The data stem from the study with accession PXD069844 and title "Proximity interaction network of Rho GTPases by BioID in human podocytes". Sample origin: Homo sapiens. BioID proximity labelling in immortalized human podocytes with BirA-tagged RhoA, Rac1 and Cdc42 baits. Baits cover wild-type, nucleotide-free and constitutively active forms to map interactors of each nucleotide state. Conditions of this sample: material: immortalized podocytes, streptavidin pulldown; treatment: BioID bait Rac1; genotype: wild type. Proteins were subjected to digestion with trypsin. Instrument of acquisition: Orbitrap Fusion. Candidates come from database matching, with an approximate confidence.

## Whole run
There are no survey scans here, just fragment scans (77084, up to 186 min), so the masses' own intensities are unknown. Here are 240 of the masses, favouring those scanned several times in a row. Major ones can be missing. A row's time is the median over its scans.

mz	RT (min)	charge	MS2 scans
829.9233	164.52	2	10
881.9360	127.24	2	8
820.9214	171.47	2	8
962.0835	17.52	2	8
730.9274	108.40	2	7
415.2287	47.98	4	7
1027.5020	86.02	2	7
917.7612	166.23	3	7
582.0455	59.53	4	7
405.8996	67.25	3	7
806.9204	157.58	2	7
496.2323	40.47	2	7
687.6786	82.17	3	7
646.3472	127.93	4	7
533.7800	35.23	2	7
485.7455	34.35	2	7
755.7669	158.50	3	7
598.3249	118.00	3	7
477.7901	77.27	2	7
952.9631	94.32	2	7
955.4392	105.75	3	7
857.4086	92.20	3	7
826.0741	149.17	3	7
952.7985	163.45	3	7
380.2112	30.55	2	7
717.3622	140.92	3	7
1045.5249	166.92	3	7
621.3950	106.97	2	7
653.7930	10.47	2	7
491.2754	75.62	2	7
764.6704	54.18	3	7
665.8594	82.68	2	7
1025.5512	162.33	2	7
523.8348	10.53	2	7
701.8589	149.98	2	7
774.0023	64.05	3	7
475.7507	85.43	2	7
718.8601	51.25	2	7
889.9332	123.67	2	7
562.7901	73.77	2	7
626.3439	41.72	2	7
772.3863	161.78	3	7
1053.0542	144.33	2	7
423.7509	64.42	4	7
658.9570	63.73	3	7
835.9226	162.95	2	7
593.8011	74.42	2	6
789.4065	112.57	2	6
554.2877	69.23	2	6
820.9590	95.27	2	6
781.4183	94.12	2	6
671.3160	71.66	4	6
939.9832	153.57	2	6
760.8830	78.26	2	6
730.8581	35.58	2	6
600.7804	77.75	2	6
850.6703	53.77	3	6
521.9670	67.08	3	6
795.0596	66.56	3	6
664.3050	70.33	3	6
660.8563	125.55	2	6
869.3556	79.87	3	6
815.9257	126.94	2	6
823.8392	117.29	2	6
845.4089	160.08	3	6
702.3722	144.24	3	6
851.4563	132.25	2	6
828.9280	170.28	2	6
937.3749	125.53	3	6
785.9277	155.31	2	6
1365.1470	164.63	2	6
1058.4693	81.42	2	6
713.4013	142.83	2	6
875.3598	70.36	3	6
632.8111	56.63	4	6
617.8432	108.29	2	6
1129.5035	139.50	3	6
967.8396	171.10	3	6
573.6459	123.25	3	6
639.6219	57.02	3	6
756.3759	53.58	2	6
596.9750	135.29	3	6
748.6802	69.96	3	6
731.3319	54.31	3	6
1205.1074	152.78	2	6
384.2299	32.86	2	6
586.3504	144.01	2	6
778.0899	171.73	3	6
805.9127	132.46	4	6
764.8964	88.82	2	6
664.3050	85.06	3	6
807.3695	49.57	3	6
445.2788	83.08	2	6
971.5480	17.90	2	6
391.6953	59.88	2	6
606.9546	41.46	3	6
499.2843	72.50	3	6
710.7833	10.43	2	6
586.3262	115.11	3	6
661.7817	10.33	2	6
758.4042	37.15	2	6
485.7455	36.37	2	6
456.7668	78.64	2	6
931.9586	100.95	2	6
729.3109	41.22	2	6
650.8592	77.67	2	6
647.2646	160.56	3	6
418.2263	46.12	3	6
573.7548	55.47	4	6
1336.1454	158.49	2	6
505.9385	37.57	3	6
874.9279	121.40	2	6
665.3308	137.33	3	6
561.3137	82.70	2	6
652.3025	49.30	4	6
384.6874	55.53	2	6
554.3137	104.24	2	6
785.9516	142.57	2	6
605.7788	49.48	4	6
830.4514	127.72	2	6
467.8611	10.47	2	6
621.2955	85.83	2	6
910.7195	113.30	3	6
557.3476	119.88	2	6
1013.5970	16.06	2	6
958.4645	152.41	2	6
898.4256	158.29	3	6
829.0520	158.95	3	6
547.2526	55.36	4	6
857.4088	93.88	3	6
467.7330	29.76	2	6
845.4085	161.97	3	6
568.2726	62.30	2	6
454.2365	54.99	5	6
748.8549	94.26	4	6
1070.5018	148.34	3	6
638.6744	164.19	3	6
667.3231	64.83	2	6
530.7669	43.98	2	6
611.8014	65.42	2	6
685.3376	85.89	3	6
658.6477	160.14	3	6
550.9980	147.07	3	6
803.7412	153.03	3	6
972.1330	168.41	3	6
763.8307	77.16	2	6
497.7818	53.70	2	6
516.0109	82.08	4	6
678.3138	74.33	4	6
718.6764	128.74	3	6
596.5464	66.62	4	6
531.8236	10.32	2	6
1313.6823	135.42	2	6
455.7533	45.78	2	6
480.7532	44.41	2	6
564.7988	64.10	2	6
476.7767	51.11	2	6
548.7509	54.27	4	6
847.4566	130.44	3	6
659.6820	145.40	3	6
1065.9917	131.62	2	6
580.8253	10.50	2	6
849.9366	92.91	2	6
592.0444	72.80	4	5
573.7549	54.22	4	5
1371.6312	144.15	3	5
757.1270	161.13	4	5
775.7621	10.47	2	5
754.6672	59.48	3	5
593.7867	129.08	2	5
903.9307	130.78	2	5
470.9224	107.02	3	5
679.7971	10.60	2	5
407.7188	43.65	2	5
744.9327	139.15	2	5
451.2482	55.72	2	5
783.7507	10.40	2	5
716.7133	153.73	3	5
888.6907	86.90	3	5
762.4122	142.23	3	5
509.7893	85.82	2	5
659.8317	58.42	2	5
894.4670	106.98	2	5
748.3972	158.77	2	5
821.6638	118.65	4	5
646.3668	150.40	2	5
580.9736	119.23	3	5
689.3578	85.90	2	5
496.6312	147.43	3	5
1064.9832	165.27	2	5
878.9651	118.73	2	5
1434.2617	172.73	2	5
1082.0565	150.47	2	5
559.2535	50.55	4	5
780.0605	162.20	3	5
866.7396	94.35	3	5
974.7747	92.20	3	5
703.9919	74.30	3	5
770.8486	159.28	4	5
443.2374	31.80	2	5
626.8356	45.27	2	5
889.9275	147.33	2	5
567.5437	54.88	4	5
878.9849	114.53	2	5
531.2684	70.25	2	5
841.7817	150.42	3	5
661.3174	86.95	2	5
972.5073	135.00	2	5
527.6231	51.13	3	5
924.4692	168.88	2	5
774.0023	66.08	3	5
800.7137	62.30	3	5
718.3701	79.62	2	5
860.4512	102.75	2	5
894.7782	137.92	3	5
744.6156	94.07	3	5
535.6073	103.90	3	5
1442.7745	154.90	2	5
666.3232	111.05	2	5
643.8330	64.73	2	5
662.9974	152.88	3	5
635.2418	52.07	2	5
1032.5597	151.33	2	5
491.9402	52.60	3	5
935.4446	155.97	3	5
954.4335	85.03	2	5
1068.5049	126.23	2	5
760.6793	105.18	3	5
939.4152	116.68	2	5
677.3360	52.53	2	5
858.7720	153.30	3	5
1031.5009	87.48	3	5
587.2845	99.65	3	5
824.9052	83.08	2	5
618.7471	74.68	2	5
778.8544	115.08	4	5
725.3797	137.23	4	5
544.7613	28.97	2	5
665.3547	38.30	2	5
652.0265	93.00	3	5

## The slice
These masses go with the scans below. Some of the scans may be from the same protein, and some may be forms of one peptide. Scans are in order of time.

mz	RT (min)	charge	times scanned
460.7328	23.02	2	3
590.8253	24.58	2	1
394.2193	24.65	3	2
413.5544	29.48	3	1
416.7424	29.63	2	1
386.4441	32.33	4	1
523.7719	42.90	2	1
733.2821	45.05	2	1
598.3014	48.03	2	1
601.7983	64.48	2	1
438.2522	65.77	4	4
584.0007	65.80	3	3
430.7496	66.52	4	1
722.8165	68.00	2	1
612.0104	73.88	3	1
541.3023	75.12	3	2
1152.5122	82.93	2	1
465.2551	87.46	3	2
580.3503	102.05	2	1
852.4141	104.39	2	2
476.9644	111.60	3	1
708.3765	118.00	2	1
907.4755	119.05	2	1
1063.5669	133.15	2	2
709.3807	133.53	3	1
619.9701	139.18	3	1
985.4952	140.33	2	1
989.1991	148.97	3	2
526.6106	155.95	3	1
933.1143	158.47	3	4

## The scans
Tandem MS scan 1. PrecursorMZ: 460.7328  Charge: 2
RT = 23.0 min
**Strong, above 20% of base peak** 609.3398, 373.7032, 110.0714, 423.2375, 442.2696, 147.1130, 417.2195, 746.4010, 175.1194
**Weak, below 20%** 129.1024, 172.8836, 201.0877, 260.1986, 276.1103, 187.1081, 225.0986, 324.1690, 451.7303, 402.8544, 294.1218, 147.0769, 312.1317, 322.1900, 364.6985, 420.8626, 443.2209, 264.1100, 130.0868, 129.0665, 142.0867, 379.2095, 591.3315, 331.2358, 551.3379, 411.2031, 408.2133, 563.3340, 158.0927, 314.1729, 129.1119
Possible sequences:
1. SSHK[Carboxymethyl]TFR (75%)
2. none of these (25%)
Peaks accounted for:
* 175.1194 = y1 +R
* 322.1900 = y2 +F
* 423.2375 = y3 +T
* 609.3398 = y4 +K[Carboxymethyl]
* 746.4010 = y5 +H
* 373.7032 = y5²⁺
* 417.2195 = y6²⁺ +S
* 312.1317 = b3 +SSH
* 158.0927 = y1-NH3
* 591.3315 = y4-H2O
* 364.6985 = y5-H2O²⁺
* 408.2133 = y6-H2O²⁺
* 294.1218 = b3-H2O
* 147.0769 = a2
* 451.7303 = prec-H2O²⁺
* 225.0986 = int(SH)
* 324.1690 = int(HK[Carboxymethyl])
* 411.2031 = int(SHK[Carboxymethyl])
* 110.0714 = Imm-H

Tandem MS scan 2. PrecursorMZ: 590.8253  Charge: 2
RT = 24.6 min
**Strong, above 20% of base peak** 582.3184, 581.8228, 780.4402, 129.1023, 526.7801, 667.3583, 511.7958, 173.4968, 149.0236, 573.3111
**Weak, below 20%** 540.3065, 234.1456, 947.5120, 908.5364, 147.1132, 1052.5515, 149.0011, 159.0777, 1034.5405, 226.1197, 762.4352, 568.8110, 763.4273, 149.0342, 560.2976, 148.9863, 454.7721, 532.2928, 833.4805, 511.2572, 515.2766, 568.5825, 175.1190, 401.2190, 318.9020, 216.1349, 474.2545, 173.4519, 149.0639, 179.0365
Possible sequences:
1. TGNKIRYNSK (99%)
Peaks accounted for:
* 147.1132 = y1 +K
* 234.1456 = y2 +S
* 511.2572 = y4 +YN
* 667.3583 = y5 +R
* 780.4402 = y6 +I
* 908.5364 = y7 +K
* 454.7721 = y7²⁺
* 511.7958 = y8²⁺ +N
* 540.3065 = y9²⁺ +G
* 159.0777 = b2 +TG
* 401.2190 = b4 +NK
* 833.4805 = b7 +IRY
* 947.5120 = b8 +N
* 474.2545 = b8²⁺
* 1034.5405 = b9 +S
* 129.1023 = y1-H2O
* 216.1349 = y2-H2O
* 762.4352 = y6-H2O
* 763.4273 = y6-NH3
* 581.8228 = prec-H2O²⁺
* 582.3184 = prec-NH3²⁺

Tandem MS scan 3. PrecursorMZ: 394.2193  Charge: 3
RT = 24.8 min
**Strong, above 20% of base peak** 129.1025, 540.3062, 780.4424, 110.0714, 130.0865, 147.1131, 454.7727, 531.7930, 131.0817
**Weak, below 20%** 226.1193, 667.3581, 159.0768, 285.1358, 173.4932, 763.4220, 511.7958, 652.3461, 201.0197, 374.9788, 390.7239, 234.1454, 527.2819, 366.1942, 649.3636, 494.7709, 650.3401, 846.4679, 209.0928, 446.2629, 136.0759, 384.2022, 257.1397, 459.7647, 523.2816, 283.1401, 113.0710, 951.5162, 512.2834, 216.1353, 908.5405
The same neutral mass as scan 2, at another charge and at about the same time. Shared peaks include that scan's y1, y2, y5, y6, y7, y7²⁺, y8²⁺ and y9²⁺.
Possible sequences:
1. TGNKIRYNSK (99%)
Peaks accounted for:
* 147.1131 = y1 +K
* 234.1454 = y2 +S
* 667.3581 = y5 +RYN
* 780.4424 = y6 +I
* 390.7239 = y6²⁺
* 908.5405 = y7 +K
* 454.7727 = y7²⁺
* 511.7958 = y8²⁺ +N
* 540.3062 = y9²⁺ +G
* 159.0768 = b2 +TG
* 129.1025 = y1-H2O
* 130.0865 = y1-NH3
* 216.1353 = y2-H2O
* 650.3401 = y5-NH3
* 763.4220 = y6-NH3
* 446.2629 = y7-NH3²⁺
* 531.7930 = y9-NH3²⁺
* 131.0817 = a2
* 136.0759 = Imm-Y

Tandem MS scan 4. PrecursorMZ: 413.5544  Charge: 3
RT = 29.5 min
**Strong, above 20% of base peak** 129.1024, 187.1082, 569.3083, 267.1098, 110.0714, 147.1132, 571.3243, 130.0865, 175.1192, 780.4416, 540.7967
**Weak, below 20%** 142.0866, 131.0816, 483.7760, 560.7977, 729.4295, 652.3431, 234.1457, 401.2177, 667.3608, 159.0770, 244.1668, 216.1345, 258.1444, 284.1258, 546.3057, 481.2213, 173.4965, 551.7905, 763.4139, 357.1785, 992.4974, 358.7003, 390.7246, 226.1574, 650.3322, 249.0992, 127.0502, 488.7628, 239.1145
Compared with scan 3, the neutral mass is about 58.01 Da heavier. The peaks in common include that scan's b2, y1, y2, y5, y6 and y6²⁺. Shifted by that mass, divided by the ion's charge: scan 3's y7²⁺ to 483.7760, y8²⁺ to 540.7967, y9²⁺ to 569.3083.
Possible sequences:
1. TGNK[Carboxymethyl]IRYNSK (75%)
2. none of these (25%)
Peaks accounted for:
* 147.1132 = y1 +K
* 234.1457 = y2 +S
* 667.3608 = y5 +RYN
* 780.4416 = y6 +I
* 390.7246 = y6²⁺
* 483.7760 = y7²⁺ +K[Carboxymethyl]
* 540.7967 = y8²⁺ +N
* 569.3083 = y9²⁺ +G
* 159.0770 = b2 +TG
* 129.1024 = y1-H2O
* 130.0865 = y1-NH3
* 216.1345 = y2-H2O
* 650.3322 = y5-NH3
* 763.4139 = y6-NH3
* 560.7977 = y9-NH3²⁺
* 131.0816 = a2

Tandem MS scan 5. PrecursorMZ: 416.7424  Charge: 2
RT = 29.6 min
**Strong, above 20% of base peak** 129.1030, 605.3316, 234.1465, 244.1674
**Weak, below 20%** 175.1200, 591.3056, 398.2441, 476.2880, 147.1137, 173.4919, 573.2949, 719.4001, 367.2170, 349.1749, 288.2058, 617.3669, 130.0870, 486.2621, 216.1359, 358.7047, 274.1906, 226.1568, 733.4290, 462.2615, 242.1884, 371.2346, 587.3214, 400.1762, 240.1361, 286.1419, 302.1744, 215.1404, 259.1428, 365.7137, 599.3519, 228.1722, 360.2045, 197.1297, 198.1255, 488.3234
Possible sequences:
1. LKEIDSK (90%)
Peaks accounted for:
* 147.1137 = y1 +K
* 234.1465 = y2 +S
* 349.1749 = y3 +D
* 462.2615 = y4 +I
* 591.3056 = y5 +E
* 719.4001 = y6 +K
* 360.2045 = y6²⁺
* 242.1884 = b2 +LK
* 371.2346 = b3 +E
* 599.3519 = b5 +ID
* 129.1030 = y1-H2O
* 130.0870 = y1-NH3
* 216.1359 = y2-H2O
* 573.2949 = y5-H2O
* 486.2621 = int(KEID)

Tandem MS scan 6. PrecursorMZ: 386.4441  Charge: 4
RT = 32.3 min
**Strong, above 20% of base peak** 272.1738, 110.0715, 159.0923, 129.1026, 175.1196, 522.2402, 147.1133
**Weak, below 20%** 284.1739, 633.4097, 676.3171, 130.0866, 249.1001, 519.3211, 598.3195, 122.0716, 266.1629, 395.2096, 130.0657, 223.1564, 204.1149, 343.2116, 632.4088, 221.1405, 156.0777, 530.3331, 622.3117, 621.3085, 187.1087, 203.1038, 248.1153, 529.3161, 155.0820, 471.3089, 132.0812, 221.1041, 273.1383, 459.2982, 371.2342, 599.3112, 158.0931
Possible sequences:
1. KKEEEATEWQHK (90%)
Peaks accounted for:
* 147.1133 = y1 +K
* 284.1739 = y2 +H
* 598.3195 = y4 +WQ
* 129.1026 = b2²⁺ +KK
* 130.0866 = y1-NH3
* 266.1629 = y2-H2O
* 395.2096 = y3-NH3
* 110.0715 = Imm-H
* 159.0923 = Imm-W

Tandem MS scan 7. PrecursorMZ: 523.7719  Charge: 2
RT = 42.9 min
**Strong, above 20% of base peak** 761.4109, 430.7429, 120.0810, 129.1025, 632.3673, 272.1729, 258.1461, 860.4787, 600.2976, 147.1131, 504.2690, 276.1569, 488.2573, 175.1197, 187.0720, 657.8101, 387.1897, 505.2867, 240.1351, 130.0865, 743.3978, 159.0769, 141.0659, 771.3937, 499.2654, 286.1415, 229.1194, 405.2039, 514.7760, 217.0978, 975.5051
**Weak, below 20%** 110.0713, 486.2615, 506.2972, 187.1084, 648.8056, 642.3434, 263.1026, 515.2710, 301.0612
Possible sequences:
1. ADVEKVEEK (99%)
Peaks accounted for:
* 147.1131 = y1 +K
* 276.1569 = y2 +E
* 405.2039 = y3 +E
* 504.2690 = y4 +V
* 632.3673 = y5 +K
* 761.4109 = y6 +E
* 860.4787 = y7 +V
* 430.7429 = y7²⁺
* 975.5051 = y8 +D
* 488.2573 = y8²⁺
* 187.0720 = b2 +AD
* 286.1415 = b3 +V
* 642.3434 = b6 +EKV
* 771.3937 = b7 +E
* 129.1025 = y1-H2O
* 130.0865 = y1-NH3
* 387.1897 = y3-H2O
* 486.2615 = y4-H2O
* 743.3978 = y6-H2O
* 159.0769 = a2
* 258.1461 = a3
* 514.7760 = prec-H2O²⁺
* 229.1194 = int(VE)

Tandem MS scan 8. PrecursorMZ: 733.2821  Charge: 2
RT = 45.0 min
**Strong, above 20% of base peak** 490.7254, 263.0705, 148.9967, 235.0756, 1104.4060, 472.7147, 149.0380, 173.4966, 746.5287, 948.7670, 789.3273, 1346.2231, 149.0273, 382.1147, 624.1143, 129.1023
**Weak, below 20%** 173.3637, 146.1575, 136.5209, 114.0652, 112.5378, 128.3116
Possible sequences:
1. TC[Carboxymethyl]VADESHAGC[Carboxymethyl]EK (90%)
Peaks accounted for:
* 789.3273 = y7
* 1104.4060 = y10 +ADE
* 263.0705 = b2 +TC[Carboxymethyl]
* 129.1023 = y1-H2O
* 235.0756 = a2

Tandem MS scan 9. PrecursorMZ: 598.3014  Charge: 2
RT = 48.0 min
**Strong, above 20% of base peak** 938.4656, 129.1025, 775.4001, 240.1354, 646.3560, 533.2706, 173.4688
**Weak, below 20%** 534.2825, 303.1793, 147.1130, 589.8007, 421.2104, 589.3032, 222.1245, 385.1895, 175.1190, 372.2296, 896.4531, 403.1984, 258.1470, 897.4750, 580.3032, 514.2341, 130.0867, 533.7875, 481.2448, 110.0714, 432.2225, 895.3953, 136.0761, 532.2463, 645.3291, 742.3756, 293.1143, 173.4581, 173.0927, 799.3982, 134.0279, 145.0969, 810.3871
Possible sequences:
1. EKYEITEQR (99%)
Peaks accounted for:
* 175.1190 = y1 +R
* 303.1793 = y2 +Q
* 432.2225 = y3 +E
* 533.2706 = y4 +T
* 646.3560 = y5 +I
* 775.4001 = y6 +E
* 938.4656 = y7 +Y
* 533.7875 = y8²⁺ +K
* 258.1470 = b2 +EK
* 421.2104 = b3 +Y
* 240.1354 = b2-H2O
* 403.1984 = b3-H2O
* 532.2463 = b4-H2O
* 645.3291 = b5-H2O
* 589.3032 = prec-H2O²⁺
* 293.1143 = int(YE)
* 136.0761 = Imm-Y
* 589.8007 = prec-H2O²⁺ iso1

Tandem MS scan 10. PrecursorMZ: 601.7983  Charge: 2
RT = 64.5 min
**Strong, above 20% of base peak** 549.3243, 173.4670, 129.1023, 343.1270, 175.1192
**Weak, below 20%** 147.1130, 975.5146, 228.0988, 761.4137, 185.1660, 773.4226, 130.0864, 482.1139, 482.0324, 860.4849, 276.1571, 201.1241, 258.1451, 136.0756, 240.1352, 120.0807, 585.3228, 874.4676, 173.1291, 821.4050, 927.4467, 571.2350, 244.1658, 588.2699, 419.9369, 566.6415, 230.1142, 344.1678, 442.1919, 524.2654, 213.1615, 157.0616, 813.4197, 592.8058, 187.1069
Against scan 7, this peptide measures about 156.05 Da heavier. Shared peaks include scan 7's y1, y2, y6, y7 and y8. Shifted by that mass: scan 7's b2 to 343.1270 (b4 here), b3 to 442.1919 (b5 here), b7 to 927.4467 (b9 here).
Possible sequences:
1. [Formyl]-GAADVEKVEEK (85%)
2. none of these (15%)
Peaks accounted for:
* 147.1130 = y1 +K
* 276.1571 = y2 +E
* 761.4137 = y6
* 860.4849 = y7 +V
* 975.5146 = y8 +D
* 157.0616 = b2 +[Formyl]-GA
* 228.0988 = b3 +A
* 343.1270 = b4 +D
* 442.1919 = b5 +V
* 571.2350 = b6 +E
* 927.4467 = b9 +KVE
* 129.1023 = y1-H2O
* 130.0864 = y1-NH3
* 258.1451 = y2-H2O
* 592.8058 = prec-H2O²⁺

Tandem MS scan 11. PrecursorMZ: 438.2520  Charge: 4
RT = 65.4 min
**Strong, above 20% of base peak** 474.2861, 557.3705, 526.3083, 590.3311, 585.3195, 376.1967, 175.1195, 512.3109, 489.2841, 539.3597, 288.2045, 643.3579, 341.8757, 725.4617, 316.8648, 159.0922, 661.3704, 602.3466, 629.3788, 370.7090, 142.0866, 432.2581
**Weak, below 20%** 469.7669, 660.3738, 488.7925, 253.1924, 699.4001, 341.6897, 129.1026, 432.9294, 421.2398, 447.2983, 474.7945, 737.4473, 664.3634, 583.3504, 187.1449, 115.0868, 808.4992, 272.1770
Possible sequences:
1. KQK[Carboxymethyl]QNRPIPQWIR (60%)
2. K[Carboxymethyl]QKQNRPIPQWIR (10%)
3. none of these (30%)
The site of the modification is ambiguous.
Fragments explained for the first candidate:
* 175.1195 = y1 +R
* 288.2045 = y2 +I
* 474.2861 = y3 +W
* 602.3466 = y4 +Q
* 699.4001 = y5 +P
* 421.2398 = b6²⁺
* 469.7669 = b7²⁺ +P
* 526.3083 = b8²⁺ +I
* 585.3195 = y4-NH3
* 341.6897 = y5-NH3²⁺
* 159.0922 = Imm-W

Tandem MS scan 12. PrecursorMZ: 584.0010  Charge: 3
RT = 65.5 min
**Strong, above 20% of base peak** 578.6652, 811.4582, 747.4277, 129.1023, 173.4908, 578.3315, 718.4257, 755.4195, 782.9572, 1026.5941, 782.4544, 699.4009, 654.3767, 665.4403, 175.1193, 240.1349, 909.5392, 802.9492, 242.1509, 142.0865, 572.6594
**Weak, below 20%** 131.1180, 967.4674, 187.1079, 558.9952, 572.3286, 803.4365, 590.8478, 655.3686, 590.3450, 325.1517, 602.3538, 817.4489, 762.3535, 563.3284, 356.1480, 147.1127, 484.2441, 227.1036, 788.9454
Possible sequences:
1. KQK[Carboxymethyl]QNRPIPQWIR (65%)
2. K[Carboxymethyl]QKQNRPIPQWIR (5%)
3. none of these (30%)
The site of the modification is ambiguous.
Fragments explained for the first candidate:
* 175.1193 = y1 +R
* 699.4009 = y5
* 909.5392 = y7 +PI
* 590.3450 = y9²⁺ +NR
* 654.3767 = y10²⁺ +Q
* 747.4277 = y11²⁺ +K[Carboxymethyl]
* 811.4582 = y12²⁺ +Q
* 802.9492 = y12-NH3²⁺
* 240.1349 = b2-NH3
* 578.3315 = prec-NH3³⁺
* 578.6652 = prec-NH3³⁺ iso1
* 590.8478 = y9²⁺ iso1

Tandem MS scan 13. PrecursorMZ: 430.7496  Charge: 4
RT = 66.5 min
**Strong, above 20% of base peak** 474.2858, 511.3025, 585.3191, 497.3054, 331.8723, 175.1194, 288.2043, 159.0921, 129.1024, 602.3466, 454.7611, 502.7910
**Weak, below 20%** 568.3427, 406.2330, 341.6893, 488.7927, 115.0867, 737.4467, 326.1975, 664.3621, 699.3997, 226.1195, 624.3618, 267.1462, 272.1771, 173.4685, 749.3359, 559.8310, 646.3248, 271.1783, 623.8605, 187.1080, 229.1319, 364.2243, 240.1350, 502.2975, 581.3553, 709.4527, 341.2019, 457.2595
Possible sequences:
1. [Formyl]-KQKQNRPIPQWIR (60%)
2. KQK[Formyl]QNRPIPQWIR (5%)
3. none of these (35%)
The site of the modification is ambiguous.
Fragments explained for the first candidate:
* 175.1194 = y1 +R
* 288.2043 = y2 +I
* 474.2858 = y3 +W
* 602.3466 = y4 +Q
* 699.3997 = y5 +P
* 406.2330 = b6²⁺
* 454.7611 = b7²⁺ +P
* 511.3025 = b8²⁺ +I
* 341.2019 = b8³⁺
* 559.8310 = b9²⁺ +P
* 623.8605 = b10²⁺ +Q
* 271.1783 = y2-NH3
* 457.2595 = y3-NH3
* 229.1319 = y3-NH3²⁺
* 585.3191 = y4-NH3
* 341.6893 = y5-NH3²⁺
* 267.1462 = b2-H2O
* 502.2975 = b8-H2O²⁺
* 502.7910 = b8-NH3²⁺
* 129.1024 = a1
* 226.1195 = int(PQ)
* 159.0921 = Imm-W
* 624.3618 = b10²⁺ iso1

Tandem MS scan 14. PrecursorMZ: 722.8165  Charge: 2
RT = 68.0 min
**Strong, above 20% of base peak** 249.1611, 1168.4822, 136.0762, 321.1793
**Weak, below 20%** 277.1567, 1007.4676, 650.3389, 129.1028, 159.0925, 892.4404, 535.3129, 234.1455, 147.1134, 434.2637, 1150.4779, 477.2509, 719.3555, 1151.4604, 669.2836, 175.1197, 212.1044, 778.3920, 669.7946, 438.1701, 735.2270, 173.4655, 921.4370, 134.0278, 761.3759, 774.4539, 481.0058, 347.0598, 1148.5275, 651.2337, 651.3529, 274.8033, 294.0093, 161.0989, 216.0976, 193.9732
Possible sequences:
1. YIC[Carboxymethyl]DNQDTISSK (99%)
Peaks accounted for:
* 147.1134 = y1 +K
* 234.1455 = y2 +S
* 321.1793 = y3 +S
* 434.2637 = y4 +I
* 535.3129 = y5 +T
* 650.3389 = y6 +D
* 778.3920 = y7 +Q
* 892.4404 = y8 +N
* 1007.4676 = y9 +D
* 1168.4822 = y10 +C[Carboxymethyl]
* 277.1567 = b2 +YI
* 438.1701 = b3 +C[Carboxymethyl]
* 129.1028 = y1-H2O
* 761.3759 = y7-NH3
* 1150.4779 = y10-H2O
* 1151.4604 = y10-NH3
* 249.1611 = a2
* 136.0762 = Imm-Y

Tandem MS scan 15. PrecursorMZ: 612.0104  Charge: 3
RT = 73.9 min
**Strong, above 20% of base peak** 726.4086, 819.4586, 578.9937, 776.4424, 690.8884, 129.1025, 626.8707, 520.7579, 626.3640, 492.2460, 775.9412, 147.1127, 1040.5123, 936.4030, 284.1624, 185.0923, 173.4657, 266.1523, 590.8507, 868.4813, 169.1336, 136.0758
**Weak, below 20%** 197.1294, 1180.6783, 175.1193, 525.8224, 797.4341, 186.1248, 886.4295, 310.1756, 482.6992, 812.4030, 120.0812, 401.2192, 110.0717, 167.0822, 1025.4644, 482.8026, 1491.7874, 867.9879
Possible sequences:
1. VPSVAEAPQLRPAGTAAAK (90%)
Peaks accounted for:
* 147.1127 = y1 +K
* 1180.6783 = y12
* 590.8507 = y12²⁺
* 626.3640 = y13²⁺ +A
* 690.8884 = y14²⁺ +E
* 726.4086 = y15²⁺ +A
* 775.9412 = y16²⁺ +V
* 819.4586 = y17²⁺ +S
* 867.9879 = y18²⁺ +P
* 578.9937 = y18³⁺
* 197.1294 = b2 +VP
* 284.1624 = b3 +S
* 129.1025 = y1-H2O
* 266.1523 = b3-H2O
* 169.1336 = a2
* 167.0822 = int(PS-H2O)
* 185.0923 = int(PS)
* 626.8707 = y13²⁺ iso1
* 776.4424 = y16²⁺ iso1

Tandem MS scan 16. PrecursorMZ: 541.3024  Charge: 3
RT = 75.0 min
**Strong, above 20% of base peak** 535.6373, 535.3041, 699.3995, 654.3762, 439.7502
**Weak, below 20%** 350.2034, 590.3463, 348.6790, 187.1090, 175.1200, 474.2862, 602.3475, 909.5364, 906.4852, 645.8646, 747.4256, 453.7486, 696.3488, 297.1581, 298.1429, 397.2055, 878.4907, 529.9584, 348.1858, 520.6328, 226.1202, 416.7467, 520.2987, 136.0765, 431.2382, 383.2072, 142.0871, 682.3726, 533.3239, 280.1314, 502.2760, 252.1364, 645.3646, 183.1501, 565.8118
Possible sequences:
1. QK[Carboxymethyl]QNRPIPQWIR (75%)
2. none of these (25%)
Peaks accounted for:
* 175.1200 = y1 +R
* 474.2862 = y3 +WI
* 602.3475 = y4 +Q
* 699.3995 = y5 +P
* 350.2034 = y5²⁺
* 909.5364 = y7 +PI
* 533.3239 = y8²⁺ +R
* 590.3463 = y9²⁺ +N
* 654.3762 = y10²⁺ +Q
* 747.4256 = y11²⁺ +K[Carboxymethyl]
* 682.3726 = y5-NH3
* 645.8646 = y10-NH3²⁺
* 297.1581 = b2-H2O
* 298.1429 = b2-NH3
* 696.3488 = b5-NH3
* 348.1858 = b5-H2O²⁺
* 348.6790 = b5-NH3²⁺
* 397.2055 = b6-NH3²⁺
* 906.4852 = b7-NH3
* 453.7486 = b7-NH3²⁺
* 502.2760 = b8-NH3²⁺
* 565.8118 = b9-H2O²⁺
* 535.3041 = prec-H2O³⁺
* 226.1202 = int(PQ)
* 535.6373 = prec-H2O³⁺ iso1

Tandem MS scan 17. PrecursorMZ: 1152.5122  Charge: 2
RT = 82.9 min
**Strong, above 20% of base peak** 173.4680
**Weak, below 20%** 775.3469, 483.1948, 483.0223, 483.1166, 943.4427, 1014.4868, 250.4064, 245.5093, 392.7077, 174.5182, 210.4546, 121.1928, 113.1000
Possible sequences:
1. STAPETAIEC[Carboxymethyl]TQAPAPASEDEK (60%)
2. none of these (40%)
Peaks accounted for:
* 775.3469 = y7
* 943.4427 = y9 +PA
* 1014.4868 = y10 +A

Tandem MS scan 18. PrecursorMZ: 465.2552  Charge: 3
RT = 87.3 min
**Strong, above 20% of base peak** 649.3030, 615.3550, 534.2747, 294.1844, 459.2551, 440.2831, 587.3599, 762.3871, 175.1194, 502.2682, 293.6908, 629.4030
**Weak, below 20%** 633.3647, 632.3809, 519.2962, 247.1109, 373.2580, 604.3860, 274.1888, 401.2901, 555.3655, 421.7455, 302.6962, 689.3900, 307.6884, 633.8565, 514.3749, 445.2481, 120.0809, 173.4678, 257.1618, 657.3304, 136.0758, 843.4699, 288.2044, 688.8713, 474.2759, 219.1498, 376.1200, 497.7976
Possible sequences:
1. QYK[Trimethyl]GIIDC[Carboxymethyl]VVR (85%)
2. none of these (15%)
Peaks accounted for:
* 175.1194 = y1 +R
* 274.1888 = y2 +V
* 373.2580 = y3 +V
* 534.2747 = y4 +C[Carboxymethyl]
* 649.3030 = y5 +D
* 762.3871 = y6 +I
* 519.2962 = b4
* 632.3809 = b5 +I
* 257.1618 = y2-NH3
* 445.2481 = b3-NH3
* 502.2682 = b4-NH3
* 615.3550 = b5-NH3
* 307.6884 = b5-H2O²⁺
* 843.4699 = b7-NH3
* 421.7455 = b7-H2O²⁺
* 604.3860 = a5
* 459.2551 = prec-H2O³⁺
* 376.1200 = int(DC[Carboxymethyl]V)
* 136.0758 = Imm-Y

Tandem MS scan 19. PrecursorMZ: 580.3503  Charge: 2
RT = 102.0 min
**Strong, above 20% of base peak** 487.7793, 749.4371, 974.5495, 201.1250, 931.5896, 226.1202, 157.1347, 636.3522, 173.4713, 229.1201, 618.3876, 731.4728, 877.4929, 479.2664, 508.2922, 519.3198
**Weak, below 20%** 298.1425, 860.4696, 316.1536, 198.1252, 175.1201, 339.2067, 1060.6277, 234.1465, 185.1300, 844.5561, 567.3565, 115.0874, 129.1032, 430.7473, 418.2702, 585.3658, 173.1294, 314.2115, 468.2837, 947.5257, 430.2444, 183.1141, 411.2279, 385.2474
Possible sequences:
1. VESLLVTAISK (99%)
Peaks accounted for:
* 234.1465 = y2 +SK
* 418.2702 = y4 +AI
* 519.3198 = y5 +T
* 618.3876 = y6 +V
* 731.4728 = y7 +L
* 844.5561 = y8 +L
* 931.5896 = y9 +S
* 1060.6277 = y10 +E
* 229.1201 = b2 +VE
* 316.1536 = b3 +S
* 129.1032 = y1-H2O
* 298.1425 = b3-H2O
* 411.2279 = b4-H2O
* 201.1250 = a2
* 314.2115 = int(SLL)
* 385.2474 = int(LVTA)
Further peaks fit a co-eluting peptide: AIPQLQGYLR (2+), giving y1 175.1201, b2 185.1300, y4 508.2922, y5 636.3522, y6 749.4371, y7 877.4929, y8 974.5495

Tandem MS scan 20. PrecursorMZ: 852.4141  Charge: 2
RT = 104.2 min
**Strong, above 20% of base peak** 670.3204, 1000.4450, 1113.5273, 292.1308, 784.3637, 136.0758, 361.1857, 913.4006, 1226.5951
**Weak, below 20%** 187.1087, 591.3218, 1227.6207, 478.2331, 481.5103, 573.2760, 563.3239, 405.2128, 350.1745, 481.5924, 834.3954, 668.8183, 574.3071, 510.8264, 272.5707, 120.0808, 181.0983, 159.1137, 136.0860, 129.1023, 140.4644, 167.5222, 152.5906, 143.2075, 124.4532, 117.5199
Possible sequences:
1. SVYQLLSENPPDGER (99%)
Peaks accounted for:
* 361.1857 = y3 +GER
* 670.3204 = y6 +PPD
* 784.3637 = y7 +N
* 913.4006 = y8 +E
* 1000.4450 = y9 +S
* 1113.5273 = y10 +L
* 1226.5951 = y11 +L
* 187.1087 = b2 +SV
* 350.1745 = b3 +Y
* 478.2331 = b4 +Q
* 591.3218 = b5 +L
* 159.1137 = a2
* 563.3239 = a5
* 292.1308 = int(YQ)
* 136.0758 = Imm-Y

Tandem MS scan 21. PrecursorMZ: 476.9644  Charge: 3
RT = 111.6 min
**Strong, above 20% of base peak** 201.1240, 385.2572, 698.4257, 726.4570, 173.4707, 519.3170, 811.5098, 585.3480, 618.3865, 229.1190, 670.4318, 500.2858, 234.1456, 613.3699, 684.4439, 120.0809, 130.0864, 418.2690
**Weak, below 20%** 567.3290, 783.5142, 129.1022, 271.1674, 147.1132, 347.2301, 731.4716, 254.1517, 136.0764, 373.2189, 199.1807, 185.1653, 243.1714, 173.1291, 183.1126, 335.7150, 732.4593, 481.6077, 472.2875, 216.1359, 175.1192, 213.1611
Compared with scan 19, the neutral mass is about 269.19 Da heavier. The peaks in common include scan 19's y2, y4, y5, y6 and y7.
Possible sequences:
1. IRVESLLVTAISK (99%)
Peaks accounted for:
* 147.1132 = y1 +K
* 234.1456 = y2 +S
* 347.2301 = y3 +I
* 418.2690 = y4 +A
* 519.3170 = y5 +T
* 618.3865 = y6 +V
* 731.4716 = y7 +L
* 698.4257 = b6
* 811.5098 = b7 +L
* 129.1022 = y1-H2O
* 130.0864 = y1-NH3
* 216.1359 = y2-H2O
* 201.1240 = y4-NH3²⁺
* 567.3290 = b5-H2O
* 670.4318 = a6
* 783.5142 = a7
* 185.1653 = int(LV-CO)
* 213.1611 = int(LV)
Further peaks fit a co-eluting peptide: DILIDPIR (2+), giving y1 175.1192, b2 229.1190, y3 385.2572, y4 500.2858, y5 613.3699, y6 726.4570

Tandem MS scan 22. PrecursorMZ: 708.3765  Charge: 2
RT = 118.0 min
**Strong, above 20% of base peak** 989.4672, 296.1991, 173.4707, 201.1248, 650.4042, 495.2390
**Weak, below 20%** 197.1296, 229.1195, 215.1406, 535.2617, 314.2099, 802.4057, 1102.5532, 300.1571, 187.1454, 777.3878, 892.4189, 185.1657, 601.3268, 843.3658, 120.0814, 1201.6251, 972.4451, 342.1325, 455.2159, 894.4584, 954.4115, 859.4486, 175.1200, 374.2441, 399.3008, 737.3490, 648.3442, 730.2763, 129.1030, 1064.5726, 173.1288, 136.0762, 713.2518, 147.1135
Possible sequences:
1. LTVLPDEIC[Carboxymethyl]NLK (99%)
Peaks accounted for:
* 147.1135 = y1 +K
* 374.2441 = y3 +NL
* 535.2617 = y4 +C[Carboxymethyl]
* 648.3442 = y5 +I
* 777.3878 = y6 +E
* 892.4189 = y7 +D
* 989.4672 = y8 +P
* 495.2390 = y8²⁺
* 1102.5532 = y9 +L
* 1201.6251 = y10 +V
* 215.1406 = b2 +LT
* 314.2099 = b3 +V
* 129.1030 = y1-H2O
* 972.4451 = y8-NH3
* 197.1296 = b2-H2O
* 296.1991 = b3-H2O
* 187.1454 = a2
* 173.1288 = int(TV-CO)
* 201.1248 = int(TV)
* 342.1325 = int(PDE)
* 455.2159 = int(LPDE)
* 730.2763 = int(PDEIC[Carboxymethyl]N)

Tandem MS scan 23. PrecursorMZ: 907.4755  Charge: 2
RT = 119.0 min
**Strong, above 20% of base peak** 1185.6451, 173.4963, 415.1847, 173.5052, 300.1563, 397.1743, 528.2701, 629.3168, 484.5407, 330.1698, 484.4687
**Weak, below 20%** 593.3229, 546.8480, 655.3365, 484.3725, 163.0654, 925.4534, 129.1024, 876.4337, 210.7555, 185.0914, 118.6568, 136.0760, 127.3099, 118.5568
Possible sequences:
1. [Formyl]-SAIDLTPIVVEDKEEK (35%)
2. none of these (65%)
Peaks accounted for:
* 876.4337 = y7
* 1185.6451 = y10 +PIV
* 593.3229 = y10²⁺
* 300.1563 = b3 +[Formyl]-SAI
* 415.1847 = b4 +D
* 528.2701 = b5 +L
* 629.3168 = b6 +T
* 129.1024 = y1-H2O
* 397.1743 = b4-H2O
* 330.1698 = int(DLT)

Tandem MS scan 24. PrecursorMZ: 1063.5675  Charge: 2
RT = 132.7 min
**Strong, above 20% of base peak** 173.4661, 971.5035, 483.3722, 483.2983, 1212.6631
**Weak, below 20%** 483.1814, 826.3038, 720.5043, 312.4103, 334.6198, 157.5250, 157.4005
Possible sequences:
1. TLSLSGNQLGALPPQLC[Carboxymethyl]SLR (60%)
2. none of these (40%)
Peaks accounted for:
* 1212.6631 = y11
* 971.5035 = b10

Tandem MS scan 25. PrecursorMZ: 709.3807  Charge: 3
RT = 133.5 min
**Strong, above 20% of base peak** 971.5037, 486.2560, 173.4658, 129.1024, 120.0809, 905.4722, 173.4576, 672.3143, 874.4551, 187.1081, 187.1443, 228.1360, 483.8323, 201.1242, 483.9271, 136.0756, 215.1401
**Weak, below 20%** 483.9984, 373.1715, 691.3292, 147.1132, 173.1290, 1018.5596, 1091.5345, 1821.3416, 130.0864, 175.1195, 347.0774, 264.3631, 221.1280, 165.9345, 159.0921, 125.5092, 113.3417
Possible sequences:
1. TLSLSGNQLGALPPQLC[Carboxymethyl]SLR (90%)
Peaks accounted for:
* 175.1195 = y1 +R
* 874.4551 = y7
* 486.2560 = y8²⁺ +P
* 215.1401 = b2 +TL
* 187.1443 = a2

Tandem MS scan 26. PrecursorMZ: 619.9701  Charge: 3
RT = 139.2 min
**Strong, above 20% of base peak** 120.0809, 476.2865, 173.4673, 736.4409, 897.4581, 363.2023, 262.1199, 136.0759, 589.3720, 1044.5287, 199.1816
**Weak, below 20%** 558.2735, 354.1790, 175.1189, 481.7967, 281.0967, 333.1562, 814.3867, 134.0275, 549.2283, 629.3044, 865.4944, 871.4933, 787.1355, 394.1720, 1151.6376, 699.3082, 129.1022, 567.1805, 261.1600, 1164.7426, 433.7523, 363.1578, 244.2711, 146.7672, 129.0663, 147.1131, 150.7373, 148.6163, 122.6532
Possible sequences:
1. FNAPGAQQFC[Carboxymethyl]FLLSTR (99%)
Peaks accounted for:
* 175.1189 = y1 +R
* 363.2023 = y3 +ST
* 476.2865 = y4 +L
* 589.3720 = y5 +L
* 736.4409 = y6 +F
* 897.4581 = y7 +C[Carboxymethyl]
* 1044.5287 = y8 +F
* 262.1199 = b2 +FN
* 333.1562 = b3 +A
* 558.2735 = b6 +PGA
* 814.3867 = b8 +QQ
* 129.0663 = int(GA)
* 261.1600 = int(FL)
* 354.1790 = int(PGAQ)
* 629.3044 = int(PGAQQF)
* 120.0809 = Imm-F

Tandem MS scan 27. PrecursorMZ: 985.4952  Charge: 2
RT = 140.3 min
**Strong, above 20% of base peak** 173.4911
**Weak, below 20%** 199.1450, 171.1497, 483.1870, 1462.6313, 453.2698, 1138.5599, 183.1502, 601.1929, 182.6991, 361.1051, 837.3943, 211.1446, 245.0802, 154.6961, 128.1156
Possible sequences:
1. VVVPIYC[Carboxymethyl]TSFLAVEEDK (60%)
2. none of these (40%)
Peaks accounted for:
* 1138.5599 = y10
* 1462.6313 = y12 +YC[Carboxymethyl]
* 199.1450 = b2 +VV
* 171.1497 = a2

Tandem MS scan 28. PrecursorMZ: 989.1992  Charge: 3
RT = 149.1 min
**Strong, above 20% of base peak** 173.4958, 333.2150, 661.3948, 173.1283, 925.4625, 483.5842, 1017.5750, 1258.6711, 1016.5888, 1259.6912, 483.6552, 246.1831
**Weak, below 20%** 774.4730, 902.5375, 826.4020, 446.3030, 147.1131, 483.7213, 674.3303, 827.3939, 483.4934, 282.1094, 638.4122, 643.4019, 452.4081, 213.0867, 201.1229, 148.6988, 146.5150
Possible sequences:
1. SIPDSVGELQVIELNLNQNQISQISVK (90%)
Peaks accounted for:
* 147.1131 = y1 +K
* 246.1831 = y2 +V
* 333.2150 = y3 +S
* 446.3030 = y4 +I
* 661.3948 = y6 +SQ
* 774.4730 = y7 +I
* 902.5375 = y8 +Q
* 1016.5888 = y9 +N
* 1258.6711 = y11 +NQ
* 201.1229 = b2 +SI
* 173.1283 = a2
* 213.0867 = int(PD)

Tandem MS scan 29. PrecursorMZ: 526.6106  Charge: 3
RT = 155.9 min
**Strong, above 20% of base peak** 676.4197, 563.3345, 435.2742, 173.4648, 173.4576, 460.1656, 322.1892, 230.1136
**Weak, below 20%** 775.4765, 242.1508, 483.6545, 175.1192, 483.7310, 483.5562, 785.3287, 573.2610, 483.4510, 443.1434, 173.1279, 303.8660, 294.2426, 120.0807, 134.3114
Possible sequences:
1. TQDDIETVLQLFR (99%)
Peaks accounted for:
* 175.1192 = y1 +R
* 322.1892 = y2 +F
* 435.2742 = y3 +L
* 563.3345 = y4 +Q
* 676.4197 = y5 +L
* 775.4765 = y6 +V
* 230.1136 = b2 +TQ
* 460.1656 = b4 +DD
* 573.2610 = b5 +I
* 443.1434 = b4-NH3
* 785.3287 = b7-H2O
* 242.1508 = int(LQ)
* 120.0807 = Imm-F

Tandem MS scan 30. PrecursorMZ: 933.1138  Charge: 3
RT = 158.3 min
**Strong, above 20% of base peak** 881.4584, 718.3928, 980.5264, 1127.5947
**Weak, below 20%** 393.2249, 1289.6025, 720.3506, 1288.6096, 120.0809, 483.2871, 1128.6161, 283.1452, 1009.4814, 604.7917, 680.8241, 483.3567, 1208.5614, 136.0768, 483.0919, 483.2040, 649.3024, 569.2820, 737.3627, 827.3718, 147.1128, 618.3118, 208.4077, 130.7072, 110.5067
Possible sequences:
1. YFAGNLASGGAAGATSLC[Carboxymethyl]FVYPLDFAR (90%)
Peaks accounted for:
* 393.2249 = y3 +FAR
* 718.3928 = y6 +PLD
* 881.4584 = y7 +Y
* 980.5264 = y8 +V
* 1127.5947 = y9 +F
* 1288.6096 = y10 +C[Carboxymethyl]
* 737.3627 = b7
* 1009.4814 = b11
* 1208.5614 = b14 +AGA
* 649.3024 = b6-NH3
* 283.1452 = a2
* 120.0809 = Imm-F
* 136.0768 = Imm-Y
* 1289.6025 = y10 iso1

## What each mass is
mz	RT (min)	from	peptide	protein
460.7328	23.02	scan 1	SSHK[Carboxymethyl]TFR (uncertain)	RPL39, if the peptide is right
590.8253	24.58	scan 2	TGNKIRYNSK	RPL39 (or a close relative)
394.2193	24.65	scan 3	TGNKIRYNSK	RPL39 (or a close relative)
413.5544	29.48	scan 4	TGNK[Carboxymethyl]IRYNSK (uncertain)	RPL39 (or a close relative), if the peptide is right
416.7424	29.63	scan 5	LKEIDSK	-
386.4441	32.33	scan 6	KKEEEATEWQHK	RDX
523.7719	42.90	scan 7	ADVEKVEEK	CHD4
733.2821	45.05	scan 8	TC[Carboxymethyl]VADESHAGC[Carboxymethyl]EK	ALB of Bos taurus, a contaminant
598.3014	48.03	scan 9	EKYEITEQR	RPL6
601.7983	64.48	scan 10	[Formyl]-GAADVEKVEEK	CHD4
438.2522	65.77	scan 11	KQK[Carboxymethyl]QNRPIPQWIR (uncertain)	RPL39 (or a close relative), if the peptide is right
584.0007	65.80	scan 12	KQK[Carboxymethyl]QNRPIPQWIR (uncertain)	RPL39 (or a close relative), if the peptide is right
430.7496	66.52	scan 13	[Formyl]-KQKQNRPIPQWIR (uncertain)	RPL39 (or a close relative), if the peptide is right
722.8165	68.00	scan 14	YIC[Carboxymethyl]DNQDTISSK	ALB of Bos taurus, a contaminant
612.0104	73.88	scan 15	VPSVAEAPQLRPAGTAAAK	KANK2
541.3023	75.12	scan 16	QK[Carboxymethyl]QNRPIPQWIR (uncertain)	RPL39 (or a close relative), if the peptide is right
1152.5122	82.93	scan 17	STAPETAIEC[Carboxymethyl]TQAPAPASEDEK (uncertain)	CHD4, if the peptide is right
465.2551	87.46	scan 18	QYK[Trimethyl]GIIDC[Carboxymethyl]VVR	SLC25A5 (or a close relative)
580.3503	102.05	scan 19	VESLLVTAISK	DHX15
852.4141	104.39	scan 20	SVYQLLSENPPDGER	THOC1
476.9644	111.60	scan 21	IRVESLLVTAISK	DHX15
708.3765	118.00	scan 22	LTVLPDEIC[Carboxymethyl]NLK	LRRC57
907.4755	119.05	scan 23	[Formyl]-SAIDLTPIVVEDKEEK (only a guess)	CHD4, if the peptide is right
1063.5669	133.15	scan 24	TLSLSGNQLGALPPQLC[Carboxymethyl]SLR (uncertain)	LRRC57, if the peptide is right
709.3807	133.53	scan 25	TLSLSGNQLGALPPQLC[Carboxymethyl]SLR	LRRC57
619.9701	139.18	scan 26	FNAPGAQQFC[Carboxymethyl]FLLSTR	CHD4 (or a close relative)
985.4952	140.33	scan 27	VVVPIYC[Carboxymethyl]TSFLAVEEDK (uncertain)	CHERP, if the peptide is right
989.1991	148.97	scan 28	SIPDSVGELQVIELNLNQNQISQISVK	LRRC57
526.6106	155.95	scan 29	TQDDIETVLQLFR	KANK2
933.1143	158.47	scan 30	YFAGNLASGGAAGATSLC[Carboxymethyl]FVYPLDFAR	SLC25A5 (or a close relative)

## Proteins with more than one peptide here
- Scans 7, 10 and 26: 3 peptides of Chromodomain-helicase-DNA-binding protein 4 (CHD4, Q14839). These scans cover residues 1112-1127 and 1637-1647 of its 1912 residues. 1 of the peptides could also come from a close relative. Scans 17 and 23 may belong here too.
- Scans 8 and 14: 2 peptides of Albumin (ALB, P02769, Bos taurus), a common contaminant. These scans cover residues 76-88 and 286-297 of its 607 residues.
- Scans 15 and 29: 2 peptides of KN motif and ankyrin repeat domain-containing protein 2 (KANK2, Q63ZY3). These scans cover residues 538-556 and 715-727 of its 851 residues.
- Scans 18 and 30: 2 peptides of ADP/ATP translocase 2 (SLC25A5, P05141). These scans cover residues 50-60 and 112-138 of its 298 residues. Each could also come from a close relative.
- Scans 19 and 21: 2 peptides of ATP-dependent RNA helicase DHX15 (DHX15, O43143). These scans cover residues 451-463 of its 795 residues.
- Scans 22, 25 and 28: 3 peptides of Leucine-rich repeat-containing protein 57 (LRRC57, Q8N9N7). These scans cover residues 74-85, 112-131 and 145-171 of its 239 residues. Scan 24 may belong here too.